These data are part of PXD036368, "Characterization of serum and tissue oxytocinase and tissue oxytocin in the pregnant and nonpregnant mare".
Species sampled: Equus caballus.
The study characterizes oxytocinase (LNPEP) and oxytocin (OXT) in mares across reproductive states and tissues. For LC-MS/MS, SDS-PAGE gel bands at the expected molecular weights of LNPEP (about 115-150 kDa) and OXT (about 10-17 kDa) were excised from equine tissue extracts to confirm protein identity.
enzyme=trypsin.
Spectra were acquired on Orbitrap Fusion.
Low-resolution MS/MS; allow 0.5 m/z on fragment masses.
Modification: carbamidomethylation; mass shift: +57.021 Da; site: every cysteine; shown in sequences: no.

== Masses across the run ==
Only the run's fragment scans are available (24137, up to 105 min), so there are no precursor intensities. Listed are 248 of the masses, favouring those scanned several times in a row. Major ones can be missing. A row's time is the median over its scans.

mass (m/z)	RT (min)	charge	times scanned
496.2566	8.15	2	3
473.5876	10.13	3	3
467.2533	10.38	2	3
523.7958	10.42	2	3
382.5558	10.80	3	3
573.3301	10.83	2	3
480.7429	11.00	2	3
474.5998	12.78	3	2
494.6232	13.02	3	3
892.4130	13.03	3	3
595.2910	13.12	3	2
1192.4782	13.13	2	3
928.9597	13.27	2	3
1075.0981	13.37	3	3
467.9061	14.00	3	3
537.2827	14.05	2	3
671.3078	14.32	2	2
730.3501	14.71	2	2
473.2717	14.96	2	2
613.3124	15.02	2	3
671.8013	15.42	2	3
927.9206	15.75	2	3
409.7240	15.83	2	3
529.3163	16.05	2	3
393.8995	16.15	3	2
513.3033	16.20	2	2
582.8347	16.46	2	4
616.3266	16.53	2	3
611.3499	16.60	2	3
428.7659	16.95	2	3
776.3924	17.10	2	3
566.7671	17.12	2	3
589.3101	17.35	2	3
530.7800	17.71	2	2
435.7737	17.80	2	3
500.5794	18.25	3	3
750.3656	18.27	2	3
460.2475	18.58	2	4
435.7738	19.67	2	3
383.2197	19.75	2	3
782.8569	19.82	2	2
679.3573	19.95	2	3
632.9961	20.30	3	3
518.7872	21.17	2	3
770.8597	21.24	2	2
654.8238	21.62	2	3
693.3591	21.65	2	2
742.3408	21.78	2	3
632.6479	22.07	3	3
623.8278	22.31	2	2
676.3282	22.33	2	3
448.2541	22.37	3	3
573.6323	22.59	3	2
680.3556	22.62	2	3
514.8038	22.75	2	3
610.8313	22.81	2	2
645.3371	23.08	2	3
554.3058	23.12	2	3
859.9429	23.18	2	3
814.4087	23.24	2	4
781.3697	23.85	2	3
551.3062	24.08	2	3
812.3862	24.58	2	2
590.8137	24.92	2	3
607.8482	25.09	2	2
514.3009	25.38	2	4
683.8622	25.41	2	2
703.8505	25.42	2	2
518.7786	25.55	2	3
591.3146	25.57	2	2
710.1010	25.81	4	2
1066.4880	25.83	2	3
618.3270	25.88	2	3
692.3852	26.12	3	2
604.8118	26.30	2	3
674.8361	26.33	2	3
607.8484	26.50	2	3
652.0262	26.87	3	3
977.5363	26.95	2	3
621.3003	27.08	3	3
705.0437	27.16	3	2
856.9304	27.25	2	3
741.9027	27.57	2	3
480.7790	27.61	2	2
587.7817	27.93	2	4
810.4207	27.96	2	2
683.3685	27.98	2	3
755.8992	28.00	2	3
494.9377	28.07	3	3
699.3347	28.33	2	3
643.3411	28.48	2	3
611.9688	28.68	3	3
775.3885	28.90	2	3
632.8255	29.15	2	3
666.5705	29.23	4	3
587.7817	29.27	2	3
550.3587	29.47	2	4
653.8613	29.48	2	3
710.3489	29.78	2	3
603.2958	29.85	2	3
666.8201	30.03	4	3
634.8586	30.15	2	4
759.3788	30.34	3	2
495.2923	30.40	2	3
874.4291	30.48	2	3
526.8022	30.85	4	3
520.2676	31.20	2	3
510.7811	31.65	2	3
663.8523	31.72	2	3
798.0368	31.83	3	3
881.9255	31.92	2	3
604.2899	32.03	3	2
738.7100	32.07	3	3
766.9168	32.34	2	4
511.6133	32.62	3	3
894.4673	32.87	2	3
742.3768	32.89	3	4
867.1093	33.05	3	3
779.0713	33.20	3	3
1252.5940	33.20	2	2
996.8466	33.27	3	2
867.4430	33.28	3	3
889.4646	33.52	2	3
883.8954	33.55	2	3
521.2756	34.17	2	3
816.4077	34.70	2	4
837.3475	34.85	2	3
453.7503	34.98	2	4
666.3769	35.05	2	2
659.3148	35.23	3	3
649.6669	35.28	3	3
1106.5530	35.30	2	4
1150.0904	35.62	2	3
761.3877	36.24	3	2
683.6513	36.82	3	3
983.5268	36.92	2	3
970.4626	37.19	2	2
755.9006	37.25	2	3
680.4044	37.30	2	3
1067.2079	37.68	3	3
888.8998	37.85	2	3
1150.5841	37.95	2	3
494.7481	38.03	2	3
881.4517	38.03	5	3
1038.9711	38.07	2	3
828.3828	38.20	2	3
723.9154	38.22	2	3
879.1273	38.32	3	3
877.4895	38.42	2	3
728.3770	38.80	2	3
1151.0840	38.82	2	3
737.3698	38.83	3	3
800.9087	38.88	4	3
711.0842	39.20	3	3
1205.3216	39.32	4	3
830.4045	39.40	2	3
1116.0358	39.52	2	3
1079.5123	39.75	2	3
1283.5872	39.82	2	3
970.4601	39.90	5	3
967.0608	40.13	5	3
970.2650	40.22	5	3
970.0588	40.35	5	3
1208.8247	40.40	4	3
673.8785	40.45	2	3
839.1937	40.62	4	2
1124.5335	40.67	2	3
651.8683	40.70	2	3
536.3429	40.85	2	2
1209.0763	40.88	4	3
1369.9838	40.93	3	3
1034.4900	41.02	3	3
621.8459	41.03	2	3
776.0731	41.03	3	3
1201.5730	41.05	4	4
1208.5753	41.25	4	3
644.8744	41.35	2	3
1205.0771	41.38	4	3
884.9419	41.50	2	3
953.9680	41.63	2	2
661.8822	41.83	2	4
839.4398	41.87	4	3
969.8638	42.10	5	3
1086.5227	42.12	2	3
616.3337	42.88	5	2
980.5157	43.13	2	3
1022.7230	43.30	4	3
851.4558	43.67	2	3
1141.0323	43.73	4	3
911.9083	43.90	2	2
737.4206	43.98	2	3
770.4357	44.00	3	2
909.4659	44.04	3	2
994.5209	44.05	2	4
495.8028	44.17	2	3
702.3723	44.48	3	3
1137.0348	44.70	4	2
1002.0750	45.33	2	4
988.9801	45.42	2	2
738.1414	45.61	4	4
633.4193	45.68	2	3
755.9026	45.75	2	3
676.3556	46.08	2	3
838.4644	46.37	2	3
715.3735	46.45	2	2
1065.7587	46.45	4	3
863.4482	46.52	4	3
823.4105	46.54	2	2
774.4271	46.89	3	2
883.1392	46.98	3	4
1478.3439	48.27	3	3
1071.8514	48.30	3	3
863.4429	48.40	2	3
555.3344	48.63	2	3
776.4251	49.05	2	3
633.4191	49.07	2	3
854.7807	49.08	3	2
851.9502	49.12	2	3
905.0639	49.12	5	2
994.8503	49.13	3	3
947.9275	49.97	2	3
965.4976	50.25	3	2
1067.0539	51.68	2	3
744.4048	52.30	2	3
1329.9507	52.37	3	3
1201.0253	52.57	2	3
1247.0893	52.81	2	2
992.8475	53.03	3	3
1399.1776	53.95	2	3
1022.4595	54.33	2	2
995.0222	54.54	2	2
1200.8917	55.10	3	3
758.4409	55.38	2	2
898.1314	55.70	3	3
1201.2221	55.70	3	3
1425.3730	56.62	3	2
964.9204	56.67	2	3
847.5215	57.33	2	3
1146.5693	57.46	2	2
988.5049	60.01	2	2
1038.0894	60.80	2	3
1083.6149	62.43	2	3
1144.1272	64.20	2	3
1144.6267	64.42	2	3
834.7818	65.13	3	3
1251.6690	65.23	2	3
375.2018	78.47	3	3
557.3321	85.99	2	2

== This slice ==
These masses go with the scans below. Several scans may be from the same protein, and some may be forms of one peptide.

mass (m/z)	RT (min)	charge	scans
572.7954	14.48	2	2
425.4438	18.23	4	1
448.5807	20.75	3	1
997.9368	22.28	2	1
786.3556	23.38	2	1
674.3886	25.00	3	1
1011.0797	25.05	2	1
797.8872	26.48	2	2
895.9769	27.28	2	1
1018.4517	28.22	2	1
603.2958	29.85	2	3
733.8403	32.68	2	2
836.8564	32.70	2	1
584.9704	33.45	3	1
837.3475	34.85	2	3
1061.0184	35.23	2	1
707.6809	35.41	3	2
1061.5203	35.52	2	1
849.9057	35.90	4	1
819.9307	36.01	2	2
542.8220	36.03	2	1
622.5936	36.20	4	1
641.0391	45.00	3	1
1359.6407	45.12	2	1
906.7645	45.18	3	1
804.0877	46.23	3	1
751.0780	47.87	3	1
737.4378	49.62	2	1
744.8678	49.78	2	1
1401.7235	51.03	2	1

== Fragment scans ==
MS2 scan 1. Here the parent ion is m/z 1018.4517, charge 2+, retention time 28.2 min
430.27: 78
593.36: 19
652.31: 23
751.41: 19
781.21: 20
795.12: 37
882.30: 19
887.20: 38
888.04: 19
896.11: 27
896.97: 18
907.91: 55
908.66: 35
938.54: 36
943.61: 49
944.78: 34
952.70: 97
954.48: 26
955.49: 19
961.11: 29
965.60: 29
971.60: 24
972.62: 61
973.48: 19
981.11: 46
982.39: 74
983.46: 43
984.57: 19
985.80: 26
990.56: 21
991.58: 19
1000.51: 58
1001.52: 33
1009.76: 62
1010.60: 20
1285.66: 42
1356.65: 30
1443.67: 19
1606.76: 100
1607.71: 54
Peak labels: 1606.76 is b14 | 952.70 is b17++ | 430.27 is y5 | 982.39 is b8 | 1009.76 is parent-H2O++ | 1607.71 is b14 iso1 | 981.11 is b18++ | 983.46 is y10 | 1285.66 is b11 | 1356.65 is b12 | 961.11 is y18++ | 896.11 is b16++ | 954.48 is a8 | 652.31 is b5 | 1443.67 is b13 | 593.36 is y6 | 751.41 is y8 | 984.57 is y10 iso1
Possible identities:
* DRENHCGIATMASYPSLGG | 99%
Protein: Cathepsin L (CTSL, F7BZ41)

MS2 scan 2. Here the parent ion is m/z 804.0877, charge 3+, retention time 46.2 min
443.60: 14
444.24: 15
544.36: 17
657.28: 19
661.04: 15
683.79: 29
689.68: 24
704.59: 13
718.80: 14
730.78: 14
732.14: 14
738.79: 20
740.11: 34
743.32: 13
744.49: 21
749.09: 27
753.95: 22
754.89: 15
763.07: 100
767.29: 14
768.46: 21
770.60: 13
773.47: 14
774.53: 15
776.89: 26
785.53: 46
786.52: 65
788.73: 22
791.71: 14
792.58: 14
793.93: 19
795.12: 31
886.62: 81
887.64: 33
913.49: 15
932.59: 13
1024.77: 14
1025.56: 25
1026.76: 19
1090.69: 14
Peak labels: 763.07 is b12++ | 886.62 is y8 | 740.11 is y13++ | 887.64 is y8 iso1 | 683.79 is y12++ or y17+++ | 689.68 is b11++ | 753.95 is b12-H2O++ | 661.04 is b10++ | 444.24 is y4-H2O or y8++ | 1090.69 is y10 | 1024.77 is b17++ | 770.60 is y19+++ | 932.59 is b7
Possible identities:
* TIM[+15.9949]DRWILQM[+15.9949]GFPLITVDTK | 90%
Protein: Aminopeptidase (LOC111767504, A0A3Q2KXH2)

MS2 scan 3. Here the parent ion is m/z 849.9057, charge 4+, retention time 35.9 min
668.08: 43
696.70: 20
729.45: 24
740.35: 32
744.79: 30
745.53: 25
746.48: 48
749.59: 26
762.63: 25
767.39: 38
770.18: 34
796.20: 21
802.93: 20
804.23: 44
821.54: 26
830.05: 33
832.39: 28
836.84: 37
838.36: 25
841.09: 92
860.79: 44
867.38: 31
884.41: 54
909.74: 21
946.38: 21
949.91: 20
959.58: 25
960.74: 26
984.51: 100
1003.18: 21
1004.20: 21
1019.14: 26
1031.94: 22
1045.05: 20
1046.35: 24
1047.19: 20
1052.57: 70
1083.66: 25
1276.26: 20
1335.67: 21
Peak labels: 746.48 is y7 or b6 | 860.79 is y15++ | 770.18 is b19+++ | 830.05 is b14-H2O++ | 960.74 is y9 or y25-H2O+++ | 959.58 is b16++ | 729.45 is b6-NH3 or y7-NH3 | 1003.18 is b17++
Possible identities:
* LQEEM[+15.9949]VQREEAESTLQSFRQ[+0.9840]DVDNASLAR | 50%
* LQEEM[+15.9949]VQREEAESTLQSFR[+0.9840]QDVDNASLAR | 20%
* LQEEM[+15.9949]VQREEAESTLQSFRQDVDN[+0.9840]ASLAR | 5%
* LQEEM[+15.9949]VQREEAESTLQ[+0.9840]SFRQDVDNASLAR | 5%
Positional isomers that this scan does not fully resolve.
Protein: Vimentin (VIM, F7B5C4), if the peptide is right

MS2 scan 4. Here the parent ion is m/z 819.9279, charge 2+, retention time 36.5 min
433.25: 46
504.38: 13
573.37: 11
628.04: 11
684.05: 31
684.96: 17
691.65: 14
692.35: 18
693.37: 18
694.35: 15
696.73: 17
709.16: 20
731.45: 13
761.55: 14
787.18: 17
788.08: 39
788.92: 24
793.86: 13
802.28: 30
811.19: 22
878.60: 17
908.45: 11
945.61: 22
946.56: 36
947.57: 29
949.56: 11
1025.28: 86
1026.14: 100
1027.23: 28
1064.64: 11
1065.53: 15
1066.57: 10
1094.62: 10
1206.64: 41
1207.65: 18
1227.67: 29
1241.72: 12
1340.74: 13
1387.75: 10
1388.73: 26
Peak labels: 433.25 is y4 | 1206.64 is b11 | 1227.67 is y11 | 811.19 is parent-H2O++ | 1207.65 is b11 iso1 | 878.60 is y8 | 761.55 is b7 | 1340.74 is y12 | 731.45 is y7 | 504.38 is y5 | 1064.64 is y10 | 908.45 is b8 | 949.56 is y9
Possible identities:
* AQVIYDAFNLASAQK | 99%
Protein: Aminopeptidase (LOC111767504, A0A3Q2KXH2)

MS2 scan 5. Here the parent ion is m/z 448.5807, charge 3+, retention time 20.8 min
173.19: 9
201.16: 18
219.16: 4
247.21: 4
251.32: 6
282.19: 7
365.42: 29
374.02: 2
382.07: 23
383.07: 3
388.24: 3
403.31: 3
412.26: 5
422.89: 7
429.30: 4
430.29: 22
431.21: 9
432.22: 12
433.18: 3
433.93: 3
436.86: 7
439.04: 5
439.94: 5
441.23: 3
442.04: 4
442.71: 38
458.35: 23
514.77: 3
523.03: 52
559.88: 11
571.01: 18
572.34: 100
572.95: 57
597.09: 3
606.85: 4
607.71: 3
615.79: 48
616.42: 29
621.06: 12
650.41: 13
Peak labels: no assignments
Possible identities: no confident match

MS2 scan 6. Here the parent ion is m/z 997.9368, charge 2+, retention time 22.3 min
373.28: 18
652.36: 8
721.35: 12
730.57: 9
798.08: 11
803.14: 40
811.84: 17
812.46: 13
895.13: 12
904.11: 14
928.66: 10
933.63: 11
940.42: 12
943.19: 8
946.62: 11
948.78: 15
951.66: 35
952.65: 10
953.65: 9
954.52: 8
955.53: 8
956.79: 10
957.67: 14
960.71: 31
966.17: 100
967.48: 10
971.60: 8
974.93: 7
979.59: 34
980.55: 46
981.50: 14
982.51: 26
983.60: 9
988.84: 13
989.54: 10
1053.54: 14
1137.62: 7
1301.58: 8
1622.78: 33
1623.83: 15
Compared with scan 1, this peptide measures about 41.03 Da lighter. Recurring here: that scan's b5 and b8. Shifted by that mass, divided by the ion's charge: scan 1's b18++ to 960.71 (b17++ here), y18++ to 940.42 (y17++ here).
Peak labels: 803.14 is b14-H2O++ | 951.66 is b17-H2O++ | 1622.78 is b14 | 960.71 is b17++ | 982.51 is b8 | 373.28 is y4 or a3 | 811.84 is b14++ | 1623.83 is b14 iso1 | 1053.54 is b9 | 904.11 is b16++ | 812.46 is b6 | 988.84 is parent-H2O++ | 940.42 is y17++ | 798.08 is y15++ | 983.60 is b8 iso1 | 730.57 is b13++ | 652.36 is b5 | 1301.58 is b11 | 1137.62 is b10-NH3
Possible identities:
* DRENHCGIATM[+15.9949]ASYPSLG | 99%
Protein: Cathepsin L (CTSL, F7BZ41)

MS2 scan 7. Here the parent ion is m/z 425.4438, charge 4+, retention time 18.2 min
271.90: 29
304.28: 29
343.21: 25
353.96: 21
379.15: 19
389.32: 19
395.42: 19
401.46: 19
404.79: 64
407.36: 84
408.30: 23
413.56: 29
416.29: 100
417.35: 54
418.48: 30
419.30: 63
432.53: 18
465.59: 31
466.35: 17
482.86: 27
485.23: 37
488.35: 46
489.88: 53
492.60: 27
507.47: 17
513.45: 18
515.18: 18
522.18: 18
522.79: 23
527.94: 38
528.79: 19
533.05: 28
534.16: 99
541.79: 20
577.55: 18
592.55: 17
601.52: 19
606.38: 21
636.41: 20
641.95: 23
Peak labels: 488.35 is b4 | 304.28 is y2 | 492.60 is y7++ | 641.95 is b10++ | 606.38 is y9++
Possible identities:
* RDDTDIYWCGIER | 85%
Protein: CD300 molecule like family member b (CD300LB, F6Q2F4)

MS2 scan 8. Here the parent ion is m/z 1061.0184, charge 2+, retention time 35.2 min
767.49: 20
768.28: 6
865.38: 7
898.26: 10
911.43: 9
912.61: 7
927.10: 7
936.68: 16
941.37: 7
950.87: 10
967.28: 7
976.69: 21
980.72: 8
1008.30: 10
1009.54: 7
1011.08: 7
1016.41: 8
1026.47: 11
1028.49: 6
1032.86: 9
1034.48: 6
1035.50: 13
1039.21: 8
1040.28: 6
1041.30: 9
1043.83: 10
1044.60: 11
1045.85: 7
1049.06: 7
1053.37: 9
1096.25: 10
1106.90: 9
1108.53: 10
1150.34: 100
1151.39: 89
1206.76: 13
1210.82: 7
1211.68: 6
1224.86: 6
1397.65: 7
Peak labels: 1035.50 is a9 | 898.26 is b8-H2O | 911.43 is y8 | 1210.82 is b10 | 1211.68 is b10 iso1
Possible identities:
* LGPNDQYKFFSVNVDYSK | 60%
Protein: Cytochrome c oxidase subunit NDUFA4 (NDUFA4, F6ZIP2), if the peptide is right

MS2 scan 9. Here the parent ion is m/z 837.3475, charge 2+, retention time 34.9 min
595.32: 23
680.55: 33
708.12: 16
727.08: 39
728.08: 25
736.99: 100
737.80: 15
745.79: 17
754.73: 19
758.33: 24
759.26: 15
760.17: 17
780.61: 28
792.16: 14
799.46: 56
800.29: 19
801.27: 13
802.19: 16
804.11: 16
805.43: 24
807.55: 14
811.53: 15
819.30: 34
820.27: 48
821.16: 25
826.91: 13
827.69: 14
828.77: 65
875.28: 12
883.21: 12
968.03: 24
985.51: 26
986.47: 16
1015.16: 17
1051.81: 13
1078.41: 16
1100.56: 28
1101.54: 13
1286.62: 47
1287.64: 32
Peak labels: 736.99 is y12++ | 828.77 is parent-H2O++ | 799.46 is y7 | 1286.62 is y11 | 1287.64 is y11 iso1 | 780.61 is y13++ | 1100.56 is y9 | 985.51 is y8 | 595.32 is y5 | 800.29 is y7 iso1 | 986.47 is y8 iso1 | 1101.54 is y9 iso1 | 875.28 is b7
Possible identities:
* NSWGEDWGM[+15.9949]N[+0.9840]GYIK | 90%
Protein: Cathepsin L (CTSL, F7BZ41)

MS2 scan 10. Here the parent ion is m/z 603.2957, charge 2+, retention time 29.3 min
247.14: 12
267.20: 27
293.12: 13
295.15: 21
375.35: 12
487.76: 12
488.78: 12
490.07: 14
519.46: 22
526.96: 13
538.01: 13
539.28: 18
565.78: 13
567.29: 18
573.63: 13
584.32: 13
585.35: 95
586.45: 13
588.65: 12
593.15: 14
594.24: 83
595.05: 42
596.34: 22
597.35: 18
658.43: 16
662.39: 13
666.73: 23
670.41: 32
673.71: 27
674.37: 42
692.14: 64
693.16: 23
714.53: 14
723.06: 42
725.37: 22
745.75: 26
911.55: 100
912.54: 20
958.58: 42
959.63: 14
Peak labels: 911.55 is y8 | 594.24 is parent-H2O++ | 267.20 is a2 | 725.37 is y6 | 295.15 is b2 | 912.54 is y8 iso1
Possible identities:
* FFSVNVDYSK | 90%
Protein: Cytochrome c oxidase subunit NDUFA4 (NDUFA4, F6ZIP2)

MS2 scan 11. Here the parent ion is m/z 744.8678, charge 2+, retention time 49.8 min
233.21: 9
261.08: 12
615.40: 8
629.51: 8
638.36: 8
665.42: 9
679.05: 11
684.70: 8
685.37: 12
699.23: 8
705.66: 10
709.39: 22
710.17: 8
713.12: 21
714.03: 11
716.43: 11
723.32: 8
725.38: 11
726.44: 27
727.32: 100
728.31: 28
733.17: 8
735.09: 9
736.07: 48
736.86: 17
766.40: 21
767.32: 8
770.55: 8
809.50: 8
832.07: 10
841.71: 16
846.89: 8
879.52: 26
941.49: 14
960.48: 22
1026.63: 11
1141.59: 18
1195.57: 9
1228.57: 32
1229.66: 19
Peak labels: 736.07 is parent-H2O++ | 1228.57 is y10 | 879.52 is y7 | 766.40 is y6 | 1229.66 is y10 iso1 | 1141.59 is y9 | 261.08 is b2 | 1026.63 is y8 | 665.42 is y5 | 1195.57 is b10 | 233.21 is a2 | 767.32 is y6 iso1 | 723.32 is b6
Possible identities:
* M[+15.9949]LSDFLTEELFK | 99%
Protein: Aminopeptidase (LOC111767504, A0A3Q2KXH2)

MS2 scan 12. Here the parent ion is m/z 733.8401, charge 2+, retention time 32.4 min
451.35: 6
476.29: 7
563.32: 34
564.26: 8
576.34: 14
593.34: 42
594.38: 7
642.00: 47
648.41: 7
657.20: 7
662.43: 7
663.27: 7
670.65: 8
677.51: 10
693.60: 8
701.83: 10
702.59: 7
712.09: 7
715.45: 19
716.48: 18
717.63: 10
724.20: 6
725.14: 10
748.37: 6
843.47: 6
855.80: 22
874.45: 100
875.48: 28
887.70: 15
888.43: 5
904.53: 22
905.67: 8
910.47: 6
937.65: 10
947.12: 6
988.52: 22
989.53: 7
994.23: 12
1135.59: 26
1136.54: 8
Peak labels: 874.45 is y7 | 642.00 is y10++ | 593.34 is b5 | 563.32 is y4 | 875.48 is y7 iso1 | 1135.59 is y9 | 988.52 is y8 | 904.53 is b8 | 576.34 is b5-NH3 | 725.14 is parent-H2O++ | 677.51 is y11++ | 564.26 is y4 iso1 | 905.67 is b8 iso1 | 1136.54 is y9 iso1 | 476.29 is y3 | 594.38 is b5 iso1 | 662.43 is y5 | 989.53 is y8 iso1 | 451.35 is a4
Possible identities:
* LAM[+15.9949]FNPDVSWDR | 99%
Protein: Cytochrome c oxidase subunit NDUFA4 (NDUFA4, F6ZIP2)

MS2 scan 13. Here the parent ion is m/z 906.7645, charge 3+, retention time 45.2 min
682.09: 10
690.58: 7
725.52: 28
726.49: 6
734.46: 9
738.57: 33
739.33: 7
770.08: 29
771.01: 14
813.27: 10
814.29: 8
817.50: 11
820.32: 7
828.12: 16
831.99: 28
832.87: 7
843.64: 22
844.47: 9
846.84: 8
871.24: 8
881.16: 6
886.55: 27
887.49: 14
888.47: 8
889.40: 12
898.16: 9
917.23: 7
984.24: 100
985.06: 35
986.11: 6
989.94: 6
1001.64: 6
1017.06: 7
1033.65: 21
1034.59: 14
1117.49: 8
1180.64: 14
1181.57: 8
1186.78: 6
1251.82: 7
Peak labels: 770.08 is b15++ | 725.52 is b14-H2O++ | 886.55 is y8 | 843.64 is b16++ | 1033.65 is y9 | 1034.59 is y9 iso1 | 1180.64 is y10 | 887.49 is y8 iso1 | 734.46 is b14++ | 1251.82 is y11 | 917.23 is b17++ | 1186.78 is b22++
Possible identities:
* ATIANM[+15.9949]CPEYGATAAFFPVDEVSIK | 90%
Protein: Cytoplasmic aconitate hydratase (ACO1, A0A9L0STE1)

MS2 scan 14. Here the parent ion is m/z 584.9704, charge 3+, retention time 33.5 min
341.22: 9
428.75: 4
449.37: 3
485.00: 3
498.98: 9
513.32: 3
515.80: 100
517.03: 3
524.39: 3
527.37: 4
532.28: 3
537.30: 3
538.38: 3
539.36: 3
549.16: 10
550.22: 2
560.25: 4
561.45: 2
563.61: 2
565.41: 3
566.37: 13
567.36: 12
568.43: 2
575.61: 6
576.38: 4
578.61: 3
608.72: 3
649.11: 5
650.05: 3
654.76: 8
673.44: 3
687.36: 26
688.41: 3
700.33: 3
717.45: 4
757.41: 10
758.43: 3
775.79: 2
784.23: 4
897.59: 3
Peak labels: 757.41 is y7 | 498.98 is b9++ | 428.75 is y8++ | 527.37 is b10++ | 897.59 is b8 | 758.43 is y7 iso1 | 537.30 is y5 | 700.33 is y6
Possible identities:
* YLDHGVLVVGYGFEGK | 90%
Protein: Cathepsin L (CTSL, F7BZ41)

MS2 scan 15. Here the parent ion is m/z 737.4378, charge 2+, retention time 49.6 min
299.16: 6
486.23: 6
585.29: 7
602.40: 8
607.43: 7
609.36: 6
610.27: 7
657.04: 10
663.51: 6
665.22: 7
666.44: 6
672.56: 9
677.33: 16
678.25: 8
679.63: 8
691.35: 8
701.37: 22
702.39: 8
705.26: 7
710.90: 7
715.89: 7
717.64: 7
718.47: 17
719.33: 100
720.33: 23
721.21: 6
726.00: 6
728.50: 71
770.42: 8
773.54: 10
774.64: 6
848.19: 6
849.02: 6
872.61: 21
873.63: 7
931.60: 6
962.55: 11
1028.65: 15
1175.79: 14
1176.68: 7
Peak labels: 728.50 is parent-H2O++ | 701.37 is b7 | 872.61 is y8 | 1028.65 is y10 | 1175.79 is y11 | 773.54 is y7 | 672.56 is y6 | 602.40 is b6 | 702.39 is b7 iso1 | 585.29 is b6-NH3 | 1176.68 is y11 iso1 | 486.23 is b5-NH3 | 299.16 is b3 | 774.64 is y7 iso1
Possible identities:
* QAVFGVVTAIDLLK | 99%
Protein: Cystathionine beta-synthase (LOC100057612, F6TKY7)

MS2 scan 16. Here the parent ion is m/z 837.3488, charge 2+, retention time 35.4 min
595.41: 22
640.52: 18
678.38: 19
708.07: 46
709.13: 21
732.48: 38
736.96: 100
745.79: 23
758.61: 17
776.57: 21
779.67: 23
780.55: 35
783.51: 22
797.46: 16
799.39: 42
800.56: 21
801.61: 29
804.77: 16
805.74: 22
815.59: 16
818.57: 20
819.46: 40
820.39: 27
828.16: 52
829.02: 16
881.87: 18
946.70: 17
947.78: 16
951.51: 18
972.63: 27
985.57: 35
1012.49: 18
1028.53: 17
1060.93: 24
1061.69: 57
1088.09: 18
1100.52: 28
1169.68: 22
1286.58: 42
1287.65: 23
The same precursor as scan 9. Recurring here: scan 9's y5, y7, y8, y9, y11, y12++ and y13++.
Peak labels: 736.96 is y12++ | 828.16 is parent-H2O++ | 1286.58 is y11 | 799.39 is y7 | 985.57 is y8 | 780.55 is y13++ | 1100.52 is y9 | 1287.65 is y11 iso1 | 595.41 is y5 | 800.56 is y7 iso1
Possible identities:
* NSWGEDWGM[+15.9949]N[+0.9840]GYIK | 90%
Protein: Cathepsin L (CTSL, F7BZ41)

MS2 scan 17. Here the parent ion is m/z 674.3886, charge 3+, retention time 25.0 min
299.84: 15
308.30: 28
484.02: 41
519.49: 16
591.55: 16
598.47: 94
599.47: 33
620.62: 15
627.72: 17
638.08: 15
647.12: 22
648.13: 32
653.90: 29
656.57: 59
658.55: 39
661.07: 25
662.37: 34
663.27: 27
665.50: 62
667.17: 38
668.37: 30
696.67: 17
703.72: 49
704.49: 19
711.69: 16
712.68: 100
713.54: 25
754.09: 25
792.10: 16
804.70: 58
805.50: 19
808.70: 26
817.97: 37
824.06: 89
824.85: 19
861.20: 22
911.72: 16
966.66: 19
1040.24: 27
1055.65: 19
Peak labels: 712.68 is b13++ or b6 | 598.47 is y5 | 484.02 is y9++ | 1055.65 is b9 | 966.66 is y9 | 711.69 is y6 | 519.49 is b9-H2O++ | 591.55 is y11++ | 299.84 is y5++ | 620.62 is b11++
Possible identities:
* KIQTQLQTNPSAIPVINR | 90%
Protein: Aminopeptidase (LOC111767504, A0A3Q2KXH2)

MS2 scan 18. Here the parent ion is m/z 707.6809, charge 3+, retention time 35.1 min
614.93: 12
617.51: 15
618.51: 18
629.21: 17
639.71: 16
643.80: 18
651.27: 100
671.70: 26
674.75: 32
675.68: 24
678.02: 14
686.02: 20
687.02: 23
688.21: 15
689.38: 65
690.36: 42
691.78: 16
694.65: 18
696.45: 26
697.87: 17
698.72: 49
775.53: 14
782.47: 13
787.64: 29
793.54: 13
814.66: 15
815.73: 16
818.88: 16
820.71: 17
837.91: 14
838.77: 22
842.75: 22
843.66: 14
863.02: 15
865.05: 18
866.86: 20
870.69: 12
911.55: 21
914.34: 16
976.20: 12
Peak labels: 651.27 is y16+++ | 698.72 is b12++ | 911.55 is y8 | 863.02 is b15++ | 976.20 is y16++ | 870.69 is y14++
Possible identities:
* LGPNDQYKFFSVNVDYSK | 90%
Protein: Cytochrome c oxidase subunit NDUFA4 (NDUFA4, F6ZIP2)

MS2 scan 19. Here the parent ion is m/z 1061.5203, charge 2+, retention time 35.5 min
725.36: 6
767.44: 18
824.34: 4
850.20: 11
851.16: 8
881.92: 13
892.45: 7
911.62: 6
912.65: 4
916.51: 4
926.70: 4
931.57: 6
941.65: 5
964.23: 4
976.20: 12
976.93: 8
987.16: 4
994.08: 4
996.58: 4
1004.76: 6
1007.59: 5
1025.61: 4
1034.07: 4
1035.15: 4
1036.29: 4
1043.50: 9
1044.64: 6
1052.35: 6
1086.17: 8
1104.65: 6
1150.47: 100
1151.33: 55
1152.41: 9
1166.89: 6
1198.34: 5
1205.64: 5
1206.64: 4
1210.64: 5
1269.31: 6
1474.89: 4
Peak labels: 976.20 is y16++ | 1004.76 is y17++ | 725.36 is y6 | 911.62 is y8 | 1205.64 is y10 | 1210.64 is b10 | 916.51 is b8 | 1206.64 is y10 iso1 | 824.34 is y7 | 912.65 is y8 iso1
Possible identities:
* LGPNDQYKFFSVNVDYSK at M+1 | 85%
Protein: Cytochrome c oxidase subunit NDUFA4 (NDUFA4, F6ZIP2)

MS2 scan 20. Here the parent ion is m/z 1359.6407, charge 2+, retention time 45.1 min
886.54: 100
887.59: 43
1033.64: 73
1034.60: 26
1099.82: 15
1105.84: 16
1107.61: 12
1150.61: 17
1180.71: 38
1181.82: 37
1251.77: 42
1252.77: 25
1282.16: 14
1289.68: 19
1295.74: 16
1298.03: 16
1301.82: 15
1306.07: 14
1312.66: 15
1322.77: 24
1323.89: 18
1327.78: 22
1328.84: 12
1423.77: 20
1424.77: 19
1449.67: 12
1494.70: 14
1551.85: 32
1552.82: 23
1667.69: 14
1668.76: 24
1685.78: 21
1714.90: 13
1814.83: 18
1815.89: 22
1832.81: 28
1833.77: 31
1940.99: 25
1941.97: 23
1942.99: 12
Same neutral mass as scan 13, in a different charge state and at about the same time. Recurring here: scan 13's y8, y9, y10 and y11.
Peak labels: 886.54 is y8 | 1033.64 is y9 | 887.59 is y8 iso1 | 1251.77 is y11 | 1180.71 is y10 | 1551.85 is y15 | 1833.77 is b17 iso1 | 1832.81 is b17 | 1034.60 is y9 iso1 | 1252.77 is y11 iso1 | 1940.99 is y18 | 1322.77 is y12 | 1668.76 is b16-NH3 | 1941.97 is y18 iso1 | 1552.82 is y15 iso1 | 1815.89 is b17-H2O iso1 | 1685.78 is b16 | 1423.77 is y13 | 1424.77 is y13 iso1 | 1814.83 is b17-H2O | 1323.89 is y12 iso1 | 1150.61 is b10-NH3 | 1494.70 is y14 | 1667.69 is b16-H2O | 1714.90 is y16 | 1449.67 is b14-H2O
Possible identities:
* ATIANM[+15.9949]CPEYGATAAFFPVDEVSIK | 99%
Protein: Cytoplasmic aconitate hydratase (ACO1, A0A9L0STE1)

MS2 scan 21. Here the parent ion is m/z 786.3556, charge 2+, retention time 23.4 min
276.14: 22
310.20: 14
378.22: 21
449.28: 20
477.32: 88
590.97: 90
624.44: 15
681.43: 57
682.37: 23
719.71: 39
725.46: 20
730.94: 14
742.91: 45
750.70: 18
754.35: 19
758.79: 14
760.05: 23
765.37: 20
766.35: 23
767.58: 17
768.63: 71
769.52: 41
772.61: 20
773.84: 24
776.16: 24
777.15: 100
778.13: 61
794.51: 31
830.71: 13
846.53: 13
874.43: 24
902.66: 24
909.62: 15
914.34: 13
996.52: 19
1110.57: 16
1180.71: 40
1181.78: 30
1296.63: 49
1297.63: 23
Peak labels: 777.15 is parent-H2O++ | 477.32 is y5 | 681.43 is y7 | 1296.63 is y13 | 794.51 is y8 | 874.43 is b8-NH3 | 1297.63 is y13 iso1 | 682.37 is y7 iso1 | 276.14 is y2 or b2 | 996.52 is y10 | 1110.57 is y11 | 624.44 is y6 | 909.62 is y9
Possible identities:
* FQADNSDIGFGSGTR | 99%
Protein: Aminopeptidase (LOC111767504, A0A3Q2KXH2)

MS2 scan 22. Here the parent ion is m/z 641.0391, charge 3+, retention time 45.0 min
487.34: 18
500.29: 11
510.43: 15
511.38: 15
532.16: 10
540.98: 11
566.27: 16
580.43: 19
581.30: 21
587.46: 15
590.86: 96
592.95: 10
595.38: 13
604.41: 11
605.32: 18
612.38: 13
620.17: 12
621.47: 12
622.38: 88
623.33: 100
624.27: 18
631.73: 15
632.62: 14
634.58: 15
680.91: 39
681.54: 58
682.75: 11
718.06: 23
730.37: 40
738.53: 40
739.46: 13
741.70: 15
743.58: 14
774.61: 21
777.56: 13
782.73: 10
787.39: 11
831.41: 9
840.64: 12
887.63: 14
Peak labels: 718.06 is b15++ | 774.61 is b16++ | 605.32 is b6 | 566.27 is y11++ | 741.70 is y7 | 887.63 is b18++ | 840.64 is y8 | 540.98 is b11++
Possible identities:
* AHVEAPIAGSM[+15.9949]VLAAILLK at M+1 | 95%
Protein: NADH-ubiquinone oxidoreductase chain 4 (MT-ND4, P48655)

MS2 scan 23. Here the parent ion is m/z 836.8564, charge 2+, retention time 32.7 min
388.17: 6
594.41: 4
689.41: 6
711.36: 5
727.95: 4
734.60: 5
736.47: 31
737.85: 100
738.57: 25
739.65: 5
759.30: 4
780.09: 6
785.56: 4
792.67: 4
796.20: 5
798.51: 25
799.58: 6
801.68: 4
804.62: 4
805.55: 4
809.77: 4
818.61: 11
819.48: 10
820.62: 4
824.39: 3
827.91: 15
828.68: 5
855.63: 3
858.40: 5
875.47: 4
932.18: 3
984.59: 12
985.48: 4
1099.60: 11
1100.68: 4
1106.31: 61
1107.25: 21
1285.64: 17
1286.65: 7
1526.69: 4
Peak labels: 736.47 is y12++ | 798.51 is y7 | 1285.64 is y11 | 827.91 is parent-H2O++ | 984.59 is y8 | 1099.60 is y9 | 1286.65 is y11 iso1 | 388.17 is b3 | 689.41 is b6 | 780.09 is y13++ | 799.58 is y7 iso1 | 858.40 is b7-NH3 | 985.48 is y8 iso1 | 1100.68 is y9 iso1 | 1526.69 is b13 | 594.41 is y5 | 875.47 is b7
Possible identities:
* NSWGEDWGM[+15.9949]NGYIK | 99%
Protein: Cathepsin L (CTSL, F7BZ41)

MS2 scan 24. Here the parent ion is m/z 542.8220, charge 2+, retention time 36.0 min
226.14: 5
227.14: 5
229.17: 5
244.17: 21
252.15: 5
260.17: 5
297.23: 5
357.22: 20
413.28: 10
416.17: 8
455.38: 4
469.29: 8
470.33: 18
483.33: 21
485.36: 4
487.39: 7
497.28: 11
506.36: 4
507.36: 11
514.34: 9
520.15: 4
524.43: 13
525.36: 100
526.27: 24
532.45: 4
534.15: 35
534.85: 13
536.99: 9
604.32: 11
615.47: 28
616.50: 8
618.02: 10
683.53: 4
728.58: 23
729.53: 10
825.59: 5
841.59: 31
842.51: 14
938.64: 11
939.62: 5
Peak labels: 534.15 is parent-H2O++ | 841.59 is y7 | 615.47 is y5 | 728.58 is y6 | 244.17 is b2 | 357.22 is b3 | 470.33 is b4 | 842.51 is y7 iso1 | 938.64 is b8 | 729.53 is y6 iso1 | 616.50 is y5 iso1 | 469.29 is y4-H2O | 487.39 is y4 | 260.17 is y2 | 226.14 is b2-H2O | 825.59 is b7 | 939.62 is b8 iso1 | 485.36 is y8++
Possible identities:
* DQLIQNLLK | 99%
Protein: L-lactate dehydrogenase (LDHA, A0A9L0S7B8)

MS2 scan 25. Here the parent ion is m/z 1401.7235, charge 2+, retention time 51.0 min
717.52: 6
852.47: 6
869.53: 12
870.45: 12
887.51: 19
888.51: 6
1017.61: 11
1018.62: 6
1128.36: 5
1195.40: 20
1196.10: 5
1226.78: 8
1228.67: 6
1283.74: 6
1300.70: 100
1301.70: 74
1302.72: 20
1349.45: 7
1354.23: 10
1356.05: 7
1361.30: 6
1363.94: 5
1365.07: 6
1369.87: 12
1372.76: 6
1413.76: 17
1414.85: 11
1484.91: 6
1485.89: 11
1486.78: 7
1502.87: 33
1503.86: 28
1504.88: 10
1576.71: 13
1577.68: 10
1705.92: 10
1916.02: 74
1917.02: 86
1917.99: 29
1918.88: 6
Peak labels: 1300.70 is y13 | 1917.02 is y18 iso1 | 1301.70 is y13 iso1 | 1916.02 is y18 | 1502.87 is b14 | 1503.86 is b14 iso1 | 1195.40 is y23++ | 887.51 is b9 | 1413.76 is y14 | 1576.71 is y15 | 869.53 is b9-H2O | 1485.89 is b14-NH3 | 1017.61 is y10 | 1414.85 is y14 iso1 | 1705.92 is y16 | 1577.68 is y15 iso1 | 1226.78 is b12 | 1349.45 is y26-H2O++ | 1486.78 is b14-NH3 iso1 | 888.51 is b9 iso1 | 717.52 is y7 | 1283.74 is y13-NH3 | 1372.76 is b13-NH3 | 1484.91 is b14-H2O | 1018.62 is y10 iso1
Possible identities:
* SNLVGM[+15.9949]GVIPLEYLPGENADTLGLTGR | 90%
Protein: Cytoplasmic aconitate hydratase (ACO1, A0A9L0STE1)

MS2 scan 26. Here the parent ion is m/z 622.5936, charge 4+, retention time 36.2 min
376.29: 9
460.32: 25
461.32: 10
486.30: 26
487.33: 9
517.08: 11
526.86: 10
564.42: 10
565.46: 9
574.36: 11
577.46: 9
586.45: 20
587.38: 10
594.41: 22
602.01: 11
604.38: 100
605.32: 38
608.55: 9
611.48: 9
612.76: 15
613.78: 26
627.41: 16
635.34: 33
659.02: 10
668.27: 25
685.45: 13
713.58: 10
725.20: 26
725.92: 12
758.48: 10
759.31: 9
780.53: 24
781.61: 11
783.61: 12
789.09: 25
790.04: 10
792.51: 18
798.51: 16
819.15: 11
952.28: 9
Peak labels: 635.34 is b16+++ | 725.20 is y12++ | 486.30 is y4 | 789.09 is y13++ | 798.51 is b7 | 685.45 is b6 | 819.15 is b14++ | 577.46 is b10++ | 611.48 is y10++ | 952.28 is b16++ | 487.33 is y4 iso1
Possible identities:
* [+42.0106]-ATVKDQLIQNLLKEEHVPQNK | 98%
Protein: L-lactate dehydrogenase (LDHA, A0A9L0S7B8)

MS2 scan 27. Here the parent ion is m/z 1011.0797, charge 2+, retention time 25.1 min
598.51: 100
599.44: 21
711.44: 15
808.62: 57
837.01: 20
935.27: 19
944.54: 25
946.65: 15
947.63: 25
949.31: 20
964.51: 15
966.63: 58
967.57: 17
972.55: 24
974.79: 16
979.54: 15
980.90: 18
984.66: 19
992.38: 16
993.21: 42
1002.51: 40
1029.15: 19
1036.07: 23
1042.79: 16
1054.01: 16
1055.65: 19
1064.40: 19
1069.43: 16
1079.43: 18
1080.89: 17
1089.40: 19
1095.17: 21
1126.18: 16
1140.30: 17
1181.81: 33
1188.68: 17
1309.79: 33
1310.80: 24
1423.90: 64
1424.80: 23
Same neutral mass as scan 17, in a different charge state and at about the same time. Shared peaks include scan 17's b9, y5, y6 and y9.
Peak labels: 598.51 is y5 | 1423.90 is b13 | 966.63 is y9 | 1002.51 is parent-H2O++ | 1181.81 is y11 | 1309.79 is y12 | 1310.80 is b12 | 1424.80 is b13 iso1 | 599.44 is b5 | 1055.65 is b9 | 967.57 is y9 iso1 | 711.44 is y6
Possible identities:
* KIQTQLQTNPSAIPVINR | 90%
Protein: Aminopeptidase (LOC111767504, A0A3Q2KXH2)

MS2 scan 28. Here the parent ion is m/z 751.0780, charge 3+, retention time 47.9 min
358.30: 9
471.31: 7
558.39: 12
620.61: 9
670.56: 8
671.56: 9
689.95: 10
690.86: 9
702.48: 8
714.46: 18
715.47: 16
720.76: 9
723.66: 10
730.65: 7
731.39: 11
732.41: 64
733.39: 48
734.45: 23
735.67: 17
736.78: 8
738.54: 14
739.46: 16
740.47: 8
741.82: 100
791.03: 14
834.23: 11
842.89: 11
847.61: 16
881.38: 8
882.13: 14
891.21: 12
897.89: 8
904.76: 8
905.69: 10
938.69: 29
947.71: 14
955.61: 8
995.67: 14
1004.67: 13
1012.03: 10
Peak labels: 938.69 is b17-H2O++ | 847.61 is b15++ | 882.13 is b16-H2O++ | 995.67 is b18-H2O++ or y18-H2O++ | 791.03 is b14++ | 947.71 is b17++ | 1004.67 is b18++ or y18++ | 558.39 is y5 | 891.21 is b16++ | 731.39 is a7 | 358.30 is y3 | 671.56 is y6 | 471.31 is y4
Possible identities:
* ENALM[+15.9949]ALHM[+15.9949]TPLLLLSLNPK | 90%
Protein: NADH-ubiquinone oxidoreductase chain 4 (MT-ND4, P48655)

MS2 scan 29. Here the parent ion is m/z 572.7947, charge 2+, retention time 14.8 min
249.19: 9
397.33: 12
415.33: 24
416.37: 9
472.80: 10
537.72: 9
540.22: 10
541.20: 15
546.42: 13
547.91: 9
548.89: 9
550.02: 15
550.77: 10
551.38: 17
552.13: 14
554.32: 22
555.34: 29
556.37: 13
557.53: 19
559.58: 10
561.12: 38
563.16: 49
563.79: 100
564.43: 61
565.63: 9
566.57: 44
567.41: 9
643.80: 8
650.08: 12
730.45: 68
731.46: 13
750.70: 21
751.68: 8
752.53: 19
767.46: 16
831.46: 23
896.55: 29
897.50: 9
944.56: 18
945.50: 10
Peak labels: 563.79 is parent-H2O++ | 730.45 is y6 | 415.33 is b4 | 831.46 is y7 | 752.53 is b7-H2O | 944.56 is y8 | 731.46 is y6 iso1 | 397.33 is b4-H2O | 945.50 is y8 iso1 | 472.80 is y8++ | 416.37 is b4 iso1
Possible identities:
* VTLTPEEEAR | 40%
Protein: L-lactate dehydrogenase (LDHA, A0A9L0S7B8), if the peptide is right

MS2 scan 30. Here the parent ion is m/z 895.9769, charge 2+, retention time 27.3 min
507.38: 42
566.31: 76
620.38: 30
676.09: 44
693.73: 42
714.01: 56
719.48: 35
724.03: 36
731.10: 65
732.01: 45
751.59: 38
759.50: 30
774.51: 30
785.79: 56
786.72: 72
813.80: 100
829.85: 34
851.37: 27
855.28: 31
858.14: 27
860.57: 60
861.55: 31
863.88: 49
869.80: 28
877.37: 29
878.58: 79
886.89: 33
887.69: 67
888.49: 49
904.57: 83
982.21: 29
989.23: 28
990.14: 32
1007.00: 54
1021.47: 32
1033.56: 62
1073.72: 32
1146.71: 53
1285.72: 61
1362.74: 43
Peak labels: no assignments
Possible identities: no confident match

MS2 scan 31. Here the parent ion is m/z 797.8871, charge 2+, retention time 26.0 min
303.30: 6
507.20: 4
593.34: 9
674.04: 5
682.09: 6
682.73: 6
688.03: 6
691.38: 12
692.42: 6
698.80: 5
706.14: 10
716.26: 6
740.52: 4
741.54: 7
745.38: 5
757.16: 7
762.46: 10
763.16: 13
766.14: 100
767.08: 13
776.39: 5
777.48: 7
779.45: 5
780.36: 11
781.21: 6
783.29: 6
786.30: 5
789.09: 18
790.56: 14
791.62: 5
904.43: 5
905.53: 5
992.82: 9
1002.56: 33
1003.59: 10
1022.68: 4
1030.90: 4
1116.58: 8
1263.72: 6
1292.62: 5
Relative to scan 12, the neutral mass is about 128.09 Da heavier. Shared peaks include scan 12's b5 and b8. Moved by the same mass: scan 12's y4 to 691.38 (y5 here), y5 to 790.56 (y6 here), y7 to 1002.56 (y8 here), y8 to 1116.58 (y9 here), y9 to 1263.72 (y10 here).
Peak labels: 1002.56 is y8 | 789.09 is parent-H2O++ | 790.56 is y6 | 691.38 is y5 | 706.14 is y11++ | 1003.59 is y8 iso1 | 593.34 is b5 | 1116.58 is y9 | 741.54 is y12++ | 777.48 is a7 | 303.30 is y2 | 1263.72 is y10 | 692.42 is y5 iso1 | 1292.62 is b11 | 905.53 is y7 | 791.62 is y6 iso1 | 904.43 is b8
Possible identities:
* LAM[+15.9949]FNPDVSWDRK | 99%
Protein: Cytochrome c oxidase subunit NDUFA4 (NDUFA4, F6ZIP2)

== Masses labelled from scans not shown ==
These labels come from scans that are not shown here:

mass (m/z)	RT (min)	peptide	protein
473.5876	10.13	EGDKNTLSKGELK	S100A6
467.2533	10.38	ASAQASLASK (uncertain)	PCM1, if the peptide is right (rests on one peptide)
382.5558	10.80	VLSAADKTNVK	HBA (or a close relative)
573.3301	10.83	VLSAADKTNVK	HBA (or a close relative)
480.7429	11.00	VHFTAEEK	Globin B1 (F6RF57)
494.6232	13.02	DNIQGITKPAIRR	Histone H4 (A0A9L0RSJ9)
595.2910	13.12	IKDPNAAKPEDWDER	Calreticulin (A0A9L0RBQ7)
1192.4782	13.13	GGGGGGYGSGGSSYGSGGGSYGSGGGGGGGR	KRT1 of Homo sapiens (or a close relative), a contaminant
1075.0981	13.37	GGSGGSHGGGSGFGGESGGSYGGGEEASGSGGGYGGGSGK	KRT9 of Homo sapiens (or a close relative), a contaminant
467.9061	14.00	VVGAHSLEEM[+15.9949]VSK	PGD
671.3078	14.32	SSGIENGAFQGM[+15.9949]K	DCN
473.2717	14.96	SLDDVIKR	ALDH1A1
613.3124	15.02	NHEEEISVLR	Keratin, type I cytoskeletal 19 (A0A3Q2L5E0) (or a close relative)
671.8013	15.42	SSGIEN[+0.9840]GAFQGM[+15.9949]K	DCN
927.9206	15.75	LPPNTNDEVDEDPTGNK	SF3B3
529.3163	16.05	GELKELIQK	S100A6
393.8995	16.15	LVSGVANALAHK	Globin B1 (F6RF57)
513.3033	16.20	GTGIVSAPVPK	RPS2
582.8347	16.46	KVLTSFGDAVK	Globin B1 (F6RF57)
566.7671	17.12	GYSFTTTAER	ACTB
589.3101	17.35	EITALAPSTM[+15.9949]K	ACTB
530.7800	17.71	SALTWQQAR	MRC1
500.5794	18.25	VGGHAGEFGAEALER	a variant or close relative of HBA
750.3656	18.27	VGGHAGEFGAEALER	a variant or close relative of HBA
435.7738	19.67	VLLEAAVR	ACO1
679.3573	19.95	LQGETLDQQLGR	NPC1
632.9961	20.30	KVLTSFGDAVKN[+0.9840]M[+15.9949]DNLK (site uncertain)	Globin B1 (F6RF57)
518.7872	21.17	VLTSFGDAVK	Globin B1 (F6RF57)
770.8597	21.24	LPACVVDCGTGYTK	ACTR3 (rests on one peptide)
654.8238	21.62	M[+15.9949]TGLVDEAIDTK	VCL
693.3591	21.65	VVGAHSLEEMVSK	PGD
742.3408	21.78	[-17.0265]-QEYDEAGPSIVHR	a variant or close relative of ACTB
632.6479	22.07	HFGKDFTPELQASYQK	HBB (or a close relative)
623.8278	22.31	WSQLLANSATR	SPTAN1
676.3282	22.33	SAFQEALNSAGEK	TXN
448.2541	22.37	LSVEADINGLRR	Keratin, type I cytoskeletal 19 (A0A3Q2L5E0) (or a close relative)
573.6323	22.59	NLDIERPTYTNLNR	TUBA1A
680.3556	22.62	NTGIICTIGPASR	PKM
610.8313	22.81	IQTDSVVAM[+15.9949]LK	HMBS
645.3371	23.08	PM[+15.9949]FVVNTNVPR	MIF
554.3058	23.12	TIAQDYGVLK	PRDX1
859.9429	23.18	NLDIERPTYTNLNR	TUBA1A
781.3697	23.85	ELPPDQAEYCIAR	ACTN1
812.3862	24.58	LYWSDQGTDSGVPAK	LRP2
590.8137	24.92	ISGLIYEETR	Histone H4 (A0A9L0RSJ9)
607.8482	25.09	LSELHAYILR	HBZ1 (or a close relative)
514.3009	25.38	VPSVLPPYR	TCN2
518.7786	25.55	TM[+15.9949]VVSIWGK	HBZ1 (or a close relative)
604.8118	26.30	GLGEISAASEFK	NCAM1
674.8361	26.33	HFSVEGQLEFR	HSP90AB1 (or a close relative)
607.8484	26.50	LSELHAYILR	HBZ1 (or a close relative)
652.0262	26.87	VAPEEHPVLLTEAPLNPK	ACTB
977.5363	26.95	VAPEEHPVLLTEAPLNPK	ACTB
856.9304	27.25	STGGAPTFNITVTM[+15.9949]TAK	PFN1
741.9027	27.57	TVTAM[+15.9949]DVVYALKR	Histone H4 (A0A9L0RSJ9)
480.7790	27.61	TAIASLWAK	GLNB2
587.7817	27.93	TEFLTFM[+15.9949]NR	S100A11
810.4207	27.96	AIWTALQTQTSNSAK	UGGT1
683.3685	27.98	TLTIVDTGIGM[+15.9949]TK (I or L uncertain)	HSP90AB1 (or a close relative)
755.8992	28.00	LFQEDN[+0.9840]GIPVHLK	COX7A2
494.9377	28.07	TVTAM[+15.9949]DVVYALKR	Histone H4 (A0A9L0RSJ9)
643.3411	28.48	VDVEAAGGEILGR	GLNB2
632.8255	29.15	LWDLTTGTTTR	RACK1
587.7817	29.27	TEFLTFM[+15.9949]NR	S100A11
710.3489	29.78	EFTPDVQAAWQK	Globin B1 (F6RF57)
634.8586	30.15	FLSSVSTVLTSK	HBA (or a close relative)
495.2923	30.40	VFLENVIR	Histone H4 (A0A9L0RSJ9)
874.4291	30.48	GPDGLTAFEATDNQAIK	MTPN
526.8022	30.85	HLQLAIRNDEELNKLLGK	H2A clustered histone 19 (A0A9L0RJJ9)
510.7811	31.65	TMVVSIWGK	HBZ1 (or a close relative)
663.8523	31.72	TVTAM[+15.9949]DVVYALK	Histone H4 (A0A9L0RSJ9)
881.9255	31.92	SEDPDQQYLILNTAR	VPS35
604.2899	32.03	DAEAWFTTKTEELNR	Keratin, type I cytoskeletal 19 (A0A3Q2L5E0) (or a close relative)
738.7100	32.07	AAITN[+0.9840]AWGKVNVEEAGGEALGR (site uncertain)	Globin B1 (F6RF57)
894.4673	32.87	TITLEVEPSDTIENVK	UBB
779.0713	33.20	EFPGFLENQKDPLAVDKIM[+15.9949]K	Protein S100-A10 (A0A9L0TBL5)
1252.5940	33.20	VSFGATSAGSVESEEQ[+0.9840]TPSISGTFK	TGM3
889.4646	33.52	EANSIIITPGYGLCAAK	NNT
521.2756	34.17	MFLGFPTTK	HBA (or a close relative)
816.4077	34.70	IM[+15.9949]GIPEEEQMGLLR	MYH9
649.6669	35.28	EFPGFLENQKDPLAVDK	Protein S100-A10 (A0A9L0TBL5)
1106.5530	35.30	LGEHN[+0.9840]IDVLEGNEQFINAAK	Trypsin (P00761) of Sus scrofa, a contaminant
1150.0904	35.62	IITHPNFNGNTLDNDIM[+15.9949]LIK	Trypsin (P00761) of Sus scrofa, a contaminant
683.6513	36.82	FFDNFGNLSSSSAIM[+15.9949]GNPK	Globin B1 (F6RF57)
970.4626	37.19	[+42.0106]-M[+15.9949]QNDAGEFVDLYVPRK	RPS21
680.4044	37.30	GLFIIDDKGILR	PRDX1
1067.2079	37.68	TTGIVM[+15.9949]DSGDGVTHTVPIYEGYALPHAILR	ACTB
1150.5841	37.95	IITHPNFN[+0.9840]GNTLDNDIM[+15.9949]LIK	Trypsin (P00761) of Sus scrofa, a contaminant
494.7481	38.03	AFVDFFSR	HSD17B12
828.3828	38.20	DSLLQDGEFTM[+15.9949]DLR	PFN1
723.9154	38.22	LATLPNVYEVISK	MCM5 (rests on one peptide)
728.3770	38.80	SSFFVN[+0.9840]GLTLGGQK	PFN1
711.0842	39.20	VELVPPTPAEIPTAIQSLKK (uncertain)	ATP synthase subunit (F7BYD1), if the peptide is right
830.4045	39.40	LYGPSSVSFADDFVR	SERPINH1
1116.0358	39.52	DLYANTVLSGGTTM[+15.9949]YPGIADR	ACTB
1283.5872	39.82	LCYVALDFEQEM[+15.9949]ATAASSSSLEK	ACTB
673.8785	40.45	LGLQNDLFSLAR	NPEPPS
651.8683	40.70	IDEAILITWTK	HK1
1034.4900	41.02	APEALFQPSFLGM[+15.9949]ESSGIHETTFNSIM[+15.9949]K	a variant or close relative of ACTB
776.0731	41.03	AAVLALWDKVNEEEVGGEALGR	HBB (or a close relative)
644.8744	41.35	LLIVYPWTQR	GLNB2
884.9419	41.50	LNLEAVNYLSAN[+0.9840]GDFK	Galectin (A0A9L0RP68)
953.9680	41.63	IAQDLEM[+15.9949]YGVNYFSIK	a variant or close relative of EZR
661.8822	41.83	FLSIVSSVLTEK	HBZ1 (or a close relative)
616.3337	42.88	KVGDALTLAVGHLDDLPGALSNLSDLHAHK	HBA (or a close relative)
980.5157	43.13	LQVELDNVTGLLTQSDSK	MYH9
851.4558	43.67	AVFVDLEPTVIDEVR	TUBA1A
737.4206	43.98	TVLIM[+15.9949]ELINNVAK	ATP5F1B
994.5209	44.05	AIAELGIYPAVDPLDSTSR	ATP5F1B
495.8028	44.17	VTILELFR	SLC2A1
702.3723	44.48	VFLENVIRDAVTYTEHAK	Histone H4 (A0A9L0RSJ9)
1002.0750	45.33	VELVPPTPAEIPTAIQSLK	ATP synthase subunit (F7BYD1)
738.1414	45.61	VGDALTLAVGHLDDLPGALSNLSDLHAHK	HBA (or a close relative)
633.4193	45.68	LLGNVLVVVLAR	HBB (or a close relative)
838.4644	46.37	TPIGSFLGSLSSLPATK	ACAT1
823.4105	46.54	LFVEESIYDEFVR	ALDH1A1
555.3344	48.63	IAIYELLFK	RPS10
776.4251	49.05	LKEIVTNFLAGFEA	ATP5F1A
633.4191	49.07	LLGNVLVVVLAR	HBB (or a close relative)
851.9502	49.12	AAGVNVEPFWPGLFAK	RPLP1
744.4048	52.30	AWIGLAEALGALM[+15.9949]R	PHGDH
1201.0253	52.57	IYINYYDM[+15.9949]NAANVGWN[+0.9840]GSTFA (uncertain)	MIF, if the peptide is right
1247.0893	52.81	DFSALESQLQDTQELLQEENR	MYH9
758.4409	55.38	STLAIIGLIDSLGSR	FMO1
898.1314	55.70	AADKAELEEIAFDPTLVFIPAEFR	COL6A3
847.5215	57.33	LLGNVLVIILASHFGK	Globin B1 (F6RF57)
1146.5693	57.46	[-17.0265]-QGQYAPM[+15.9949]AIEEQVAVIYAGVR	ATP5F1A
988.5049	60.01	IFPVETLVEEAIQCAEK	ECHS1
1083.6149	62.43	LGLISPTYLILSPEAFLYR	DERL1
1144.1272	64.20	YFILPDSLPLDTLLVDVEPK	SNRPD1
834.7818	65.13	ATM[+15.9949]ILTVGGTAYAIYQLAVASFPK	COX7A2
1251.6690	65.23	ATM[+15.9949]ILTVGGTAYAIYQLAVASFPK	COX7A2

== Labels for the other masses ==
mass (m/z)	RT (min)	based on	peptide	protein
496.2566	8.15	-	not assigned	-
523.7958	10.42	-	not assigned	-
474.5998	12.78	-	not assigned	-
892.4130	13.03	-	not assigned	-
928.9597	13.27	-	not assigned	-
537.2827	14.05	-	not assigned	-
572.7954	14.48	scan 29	VTLTPEEEAR (only a guess)	LDHA, if the peptide is right
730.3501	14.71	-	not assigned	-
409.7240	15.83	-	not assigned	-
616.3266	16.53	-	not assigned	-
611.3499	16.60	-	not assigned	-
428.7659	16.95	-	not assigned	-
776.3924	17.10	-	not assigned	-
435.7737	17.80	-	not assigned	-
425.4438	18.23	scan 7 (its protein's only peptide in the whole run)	RDDTDIYWCGIER	CD300LB (rests on one peptide)
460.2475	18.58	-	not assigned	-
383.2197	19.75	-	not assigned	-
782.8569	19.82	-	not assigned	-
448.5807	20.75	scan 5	not assigned	-
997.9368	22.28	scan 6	DRENHCGIATM[+15.9949]ASYPSLG	CTSL
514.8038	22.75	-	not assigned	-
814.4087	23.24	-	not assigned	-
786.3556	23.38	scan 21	FQADNSDIGFGSGTR	Aminopeptidase (A0A3Q2KXH2)
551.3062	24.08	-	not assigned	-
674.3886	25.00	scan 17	KIQTQLQTNPSAIPVINR	Aminopeptidase (A0A3Q2KXH2)
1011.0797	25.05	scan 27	KIQTQLQTNPSAIPVINR	Aminopeptidase (A0A3Q2KXH2)
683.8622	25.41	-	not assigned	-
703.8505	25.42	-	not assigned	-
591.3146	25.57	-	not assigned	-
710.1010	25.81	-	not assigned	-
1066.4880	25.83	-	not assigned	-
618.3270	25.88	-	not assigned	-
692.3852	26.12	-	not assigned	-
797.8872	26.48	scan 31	LAM[+15.9949]FNPDVSWDRK	NDUFA4
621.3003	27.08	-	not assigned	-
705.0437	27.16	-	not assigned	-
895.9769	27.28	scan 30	not assigned	-
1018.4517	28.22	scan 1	DRENHCGIATMASYPSLGG	CTSL
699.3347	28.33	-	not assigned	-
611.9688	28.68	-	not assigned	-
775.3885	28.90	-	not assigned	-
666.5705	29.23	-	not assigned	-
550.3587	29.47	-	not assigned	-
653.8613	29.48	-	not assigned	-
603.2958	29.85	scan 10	FFSVNVDYSK	NDUFA4
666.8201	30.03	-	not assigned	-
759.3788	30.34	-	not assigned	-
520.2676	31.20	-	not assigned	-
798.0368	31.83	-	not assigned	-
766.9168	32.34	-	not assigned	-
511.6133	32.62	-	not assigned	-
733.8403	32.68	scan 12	LAM[+15.9949]FNPDVSWDR	NDUFA4
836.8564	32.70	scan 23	NSWGEDWGM[+15.9949]NGYIK	CTSL
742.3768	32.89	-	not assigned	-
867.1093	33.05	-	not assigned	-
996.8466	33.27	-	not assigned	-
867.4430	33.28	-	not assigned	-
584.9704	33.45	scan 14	YLDHGVLVVGYGFEGK	CTSL
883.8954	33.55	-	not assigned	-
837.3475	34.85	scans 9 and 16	NSWGEDWGM[+15.9949]N[+0.9840]GYIK	CTSL
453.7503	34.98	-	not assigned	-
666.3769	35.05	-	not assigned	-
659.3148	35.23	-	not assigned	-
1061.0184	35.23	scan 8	LGPNDQYKFFSVNVDYSK (uncertain)	NDUFA4, if the peptide is right
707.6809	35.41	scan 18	LGPNDQYKFFSVNVDYSK	NDUFA4
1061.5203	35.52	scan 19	LGPNDQYKFFSVNVDYSK at M+1	NDUFA4
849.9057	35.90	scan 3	LQEEM[+15.9949]VQREEAESTLQSFRQ[+0.9840]DVDNASLAR (only a guess)	VIM, if the peptide is right
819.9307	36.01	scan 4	AQVIYDAFNLASAQK	Aminopeptidase (A0A3Q2KXH2)
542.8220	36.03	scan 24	DQLIQNLLK	LDHA
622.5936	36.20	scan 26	[+42.0106]-ATVKDQLIQNLLKEEHVPQNK	LDHA
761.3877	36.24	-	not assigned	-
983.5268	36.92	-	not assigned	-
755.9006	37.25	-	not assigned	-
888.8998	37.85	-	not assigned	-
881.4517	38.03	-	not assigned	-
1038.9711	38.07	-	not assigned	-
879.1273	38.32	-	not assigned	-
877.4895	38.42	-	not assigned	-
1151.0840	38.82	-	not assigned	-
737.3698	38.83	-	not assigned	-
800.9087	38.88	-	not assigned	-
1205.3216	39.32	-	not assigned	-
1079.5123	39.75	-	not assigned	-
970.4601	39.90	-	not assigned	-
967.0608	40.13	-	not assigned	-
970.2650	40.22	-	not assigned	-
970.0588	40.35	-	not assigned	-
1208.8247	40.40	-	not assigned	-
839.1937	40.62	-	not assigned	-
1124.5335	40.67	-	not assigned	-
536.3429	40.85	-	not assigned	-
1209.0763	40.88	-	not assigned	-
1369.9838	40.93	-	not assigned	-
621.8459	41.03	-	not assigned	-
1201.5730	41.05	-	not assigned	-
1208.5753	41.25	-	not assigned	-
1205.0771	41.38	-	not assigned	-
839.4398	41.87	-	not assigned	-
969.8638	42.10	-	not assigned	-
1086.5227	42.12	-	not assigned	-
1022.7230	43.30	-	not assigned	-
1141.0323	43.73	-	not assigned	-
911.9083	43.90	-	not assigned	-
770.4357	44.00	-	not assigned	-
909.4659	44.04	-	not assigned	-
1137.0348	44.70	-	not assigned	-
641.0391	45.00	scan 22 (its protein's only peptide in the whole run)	AHVEAPIAGSM[+15.9949]VLAAILLK at M+1	MT-ND4 (rests on one peptide)
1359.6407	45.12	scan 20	ATIANM[+15.9949]CPEYGATAAFFPVDEVSIK	ACO1
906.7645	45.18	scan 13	ATIANM[+15.9949]CPEYGATAAFFPVDEVSIK	ACO1
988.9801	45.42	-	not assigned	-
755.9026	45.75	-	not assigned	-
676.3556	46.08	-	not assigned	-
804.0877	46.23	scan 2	TIM[+15.9949]DRWILQM[+15.9949]GFPLITVDTK	Aminopeptidase (A0A3Q2KXH2)
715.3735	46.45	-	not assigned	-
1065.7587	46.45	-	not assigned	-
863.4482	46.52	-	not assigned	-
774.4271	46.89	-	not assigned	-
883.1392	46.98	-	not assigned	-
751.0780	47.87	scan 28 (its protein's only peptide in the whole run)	ENALM[+15.9949]ALHM[+15.9949]TPLLLLSLNPK	MT-ND4 (rests on one peptide)
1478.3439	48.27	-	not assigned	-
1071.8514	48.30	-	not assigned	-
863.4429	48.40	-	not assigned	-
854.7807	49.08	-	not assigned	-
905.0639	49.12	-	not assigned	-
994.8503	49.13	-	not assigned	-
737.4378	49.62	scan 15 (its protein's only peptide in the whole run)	QAVFGVVTAIDLLK	Cystathionine beta-synthase (F6TKY7) (rests on one peptide)
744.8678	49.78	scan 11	M[+15.9949]LSDFLTEELFK	Aminopeptidase (A0A3Q2KXH2)
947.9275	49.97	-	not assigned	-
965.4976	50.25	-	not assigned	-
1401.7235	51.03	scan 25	SNLVGM[+15.9949]GVIPLEYLPGENADTLGLTGR	ACO1
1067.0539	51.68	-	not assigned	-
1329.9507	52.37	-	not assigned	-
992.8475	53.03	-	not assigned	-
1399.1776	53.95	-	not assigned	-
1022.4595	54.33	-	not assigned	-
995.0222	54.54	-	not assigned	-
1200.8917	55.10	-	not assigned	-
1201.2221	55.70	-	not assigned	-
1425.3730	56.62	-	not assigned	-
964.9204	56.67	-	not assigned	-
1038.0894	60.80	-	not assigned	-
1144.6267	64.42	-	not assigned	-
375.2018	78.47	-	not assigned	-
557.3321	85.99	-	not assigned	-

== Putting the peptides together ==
- Scans 1, 6, 9, 14, 16 and 23: 4 peptides of Cathepsin L (CTSL, F7BZ41). These scans cover residues 273-288, 299-312 and 316-334 of its 339 residues.
- Scans 2, 4, 11, 17, 21 and 27: 5 peptides of Aminopeptidase (LOC111767504, A0A3Q2KXH2). These scans cover residues 484-495, 537-556, 641-673 and 921-935 of its 967 residues.
- Scans 10, 12, 18, 19 and 31: 4 peptides of Cytochrome c oxidase subunit NDUFA4 (NDUFA4, F6ZIP2). These scans cover residues 36-48 and 57-74 of its 82 residues. Scan 8 may belong here too.
- Scans 13, 20 and 25: 2 peptides of Cytoplasmic aconitate hydratase (ACO1, A0A9L0STE1). These scans cover residues 411-435 and 923-949 of its 1006 residues.
- Scans 22 and 28: 2 peptides of NADH-ubiquinone oxidoreductase chain 4 (MT-ND4, P48655). These scans cover residues 219-237 and 433-452 of its 459 residues.
- Scans 24 and 26: 2 peptides of L-lactate dehydrogenase (LDHA, A0A9L0S7B8). These scans cover residues 96-116 of its 426 residues. Scan 29 may belong here too.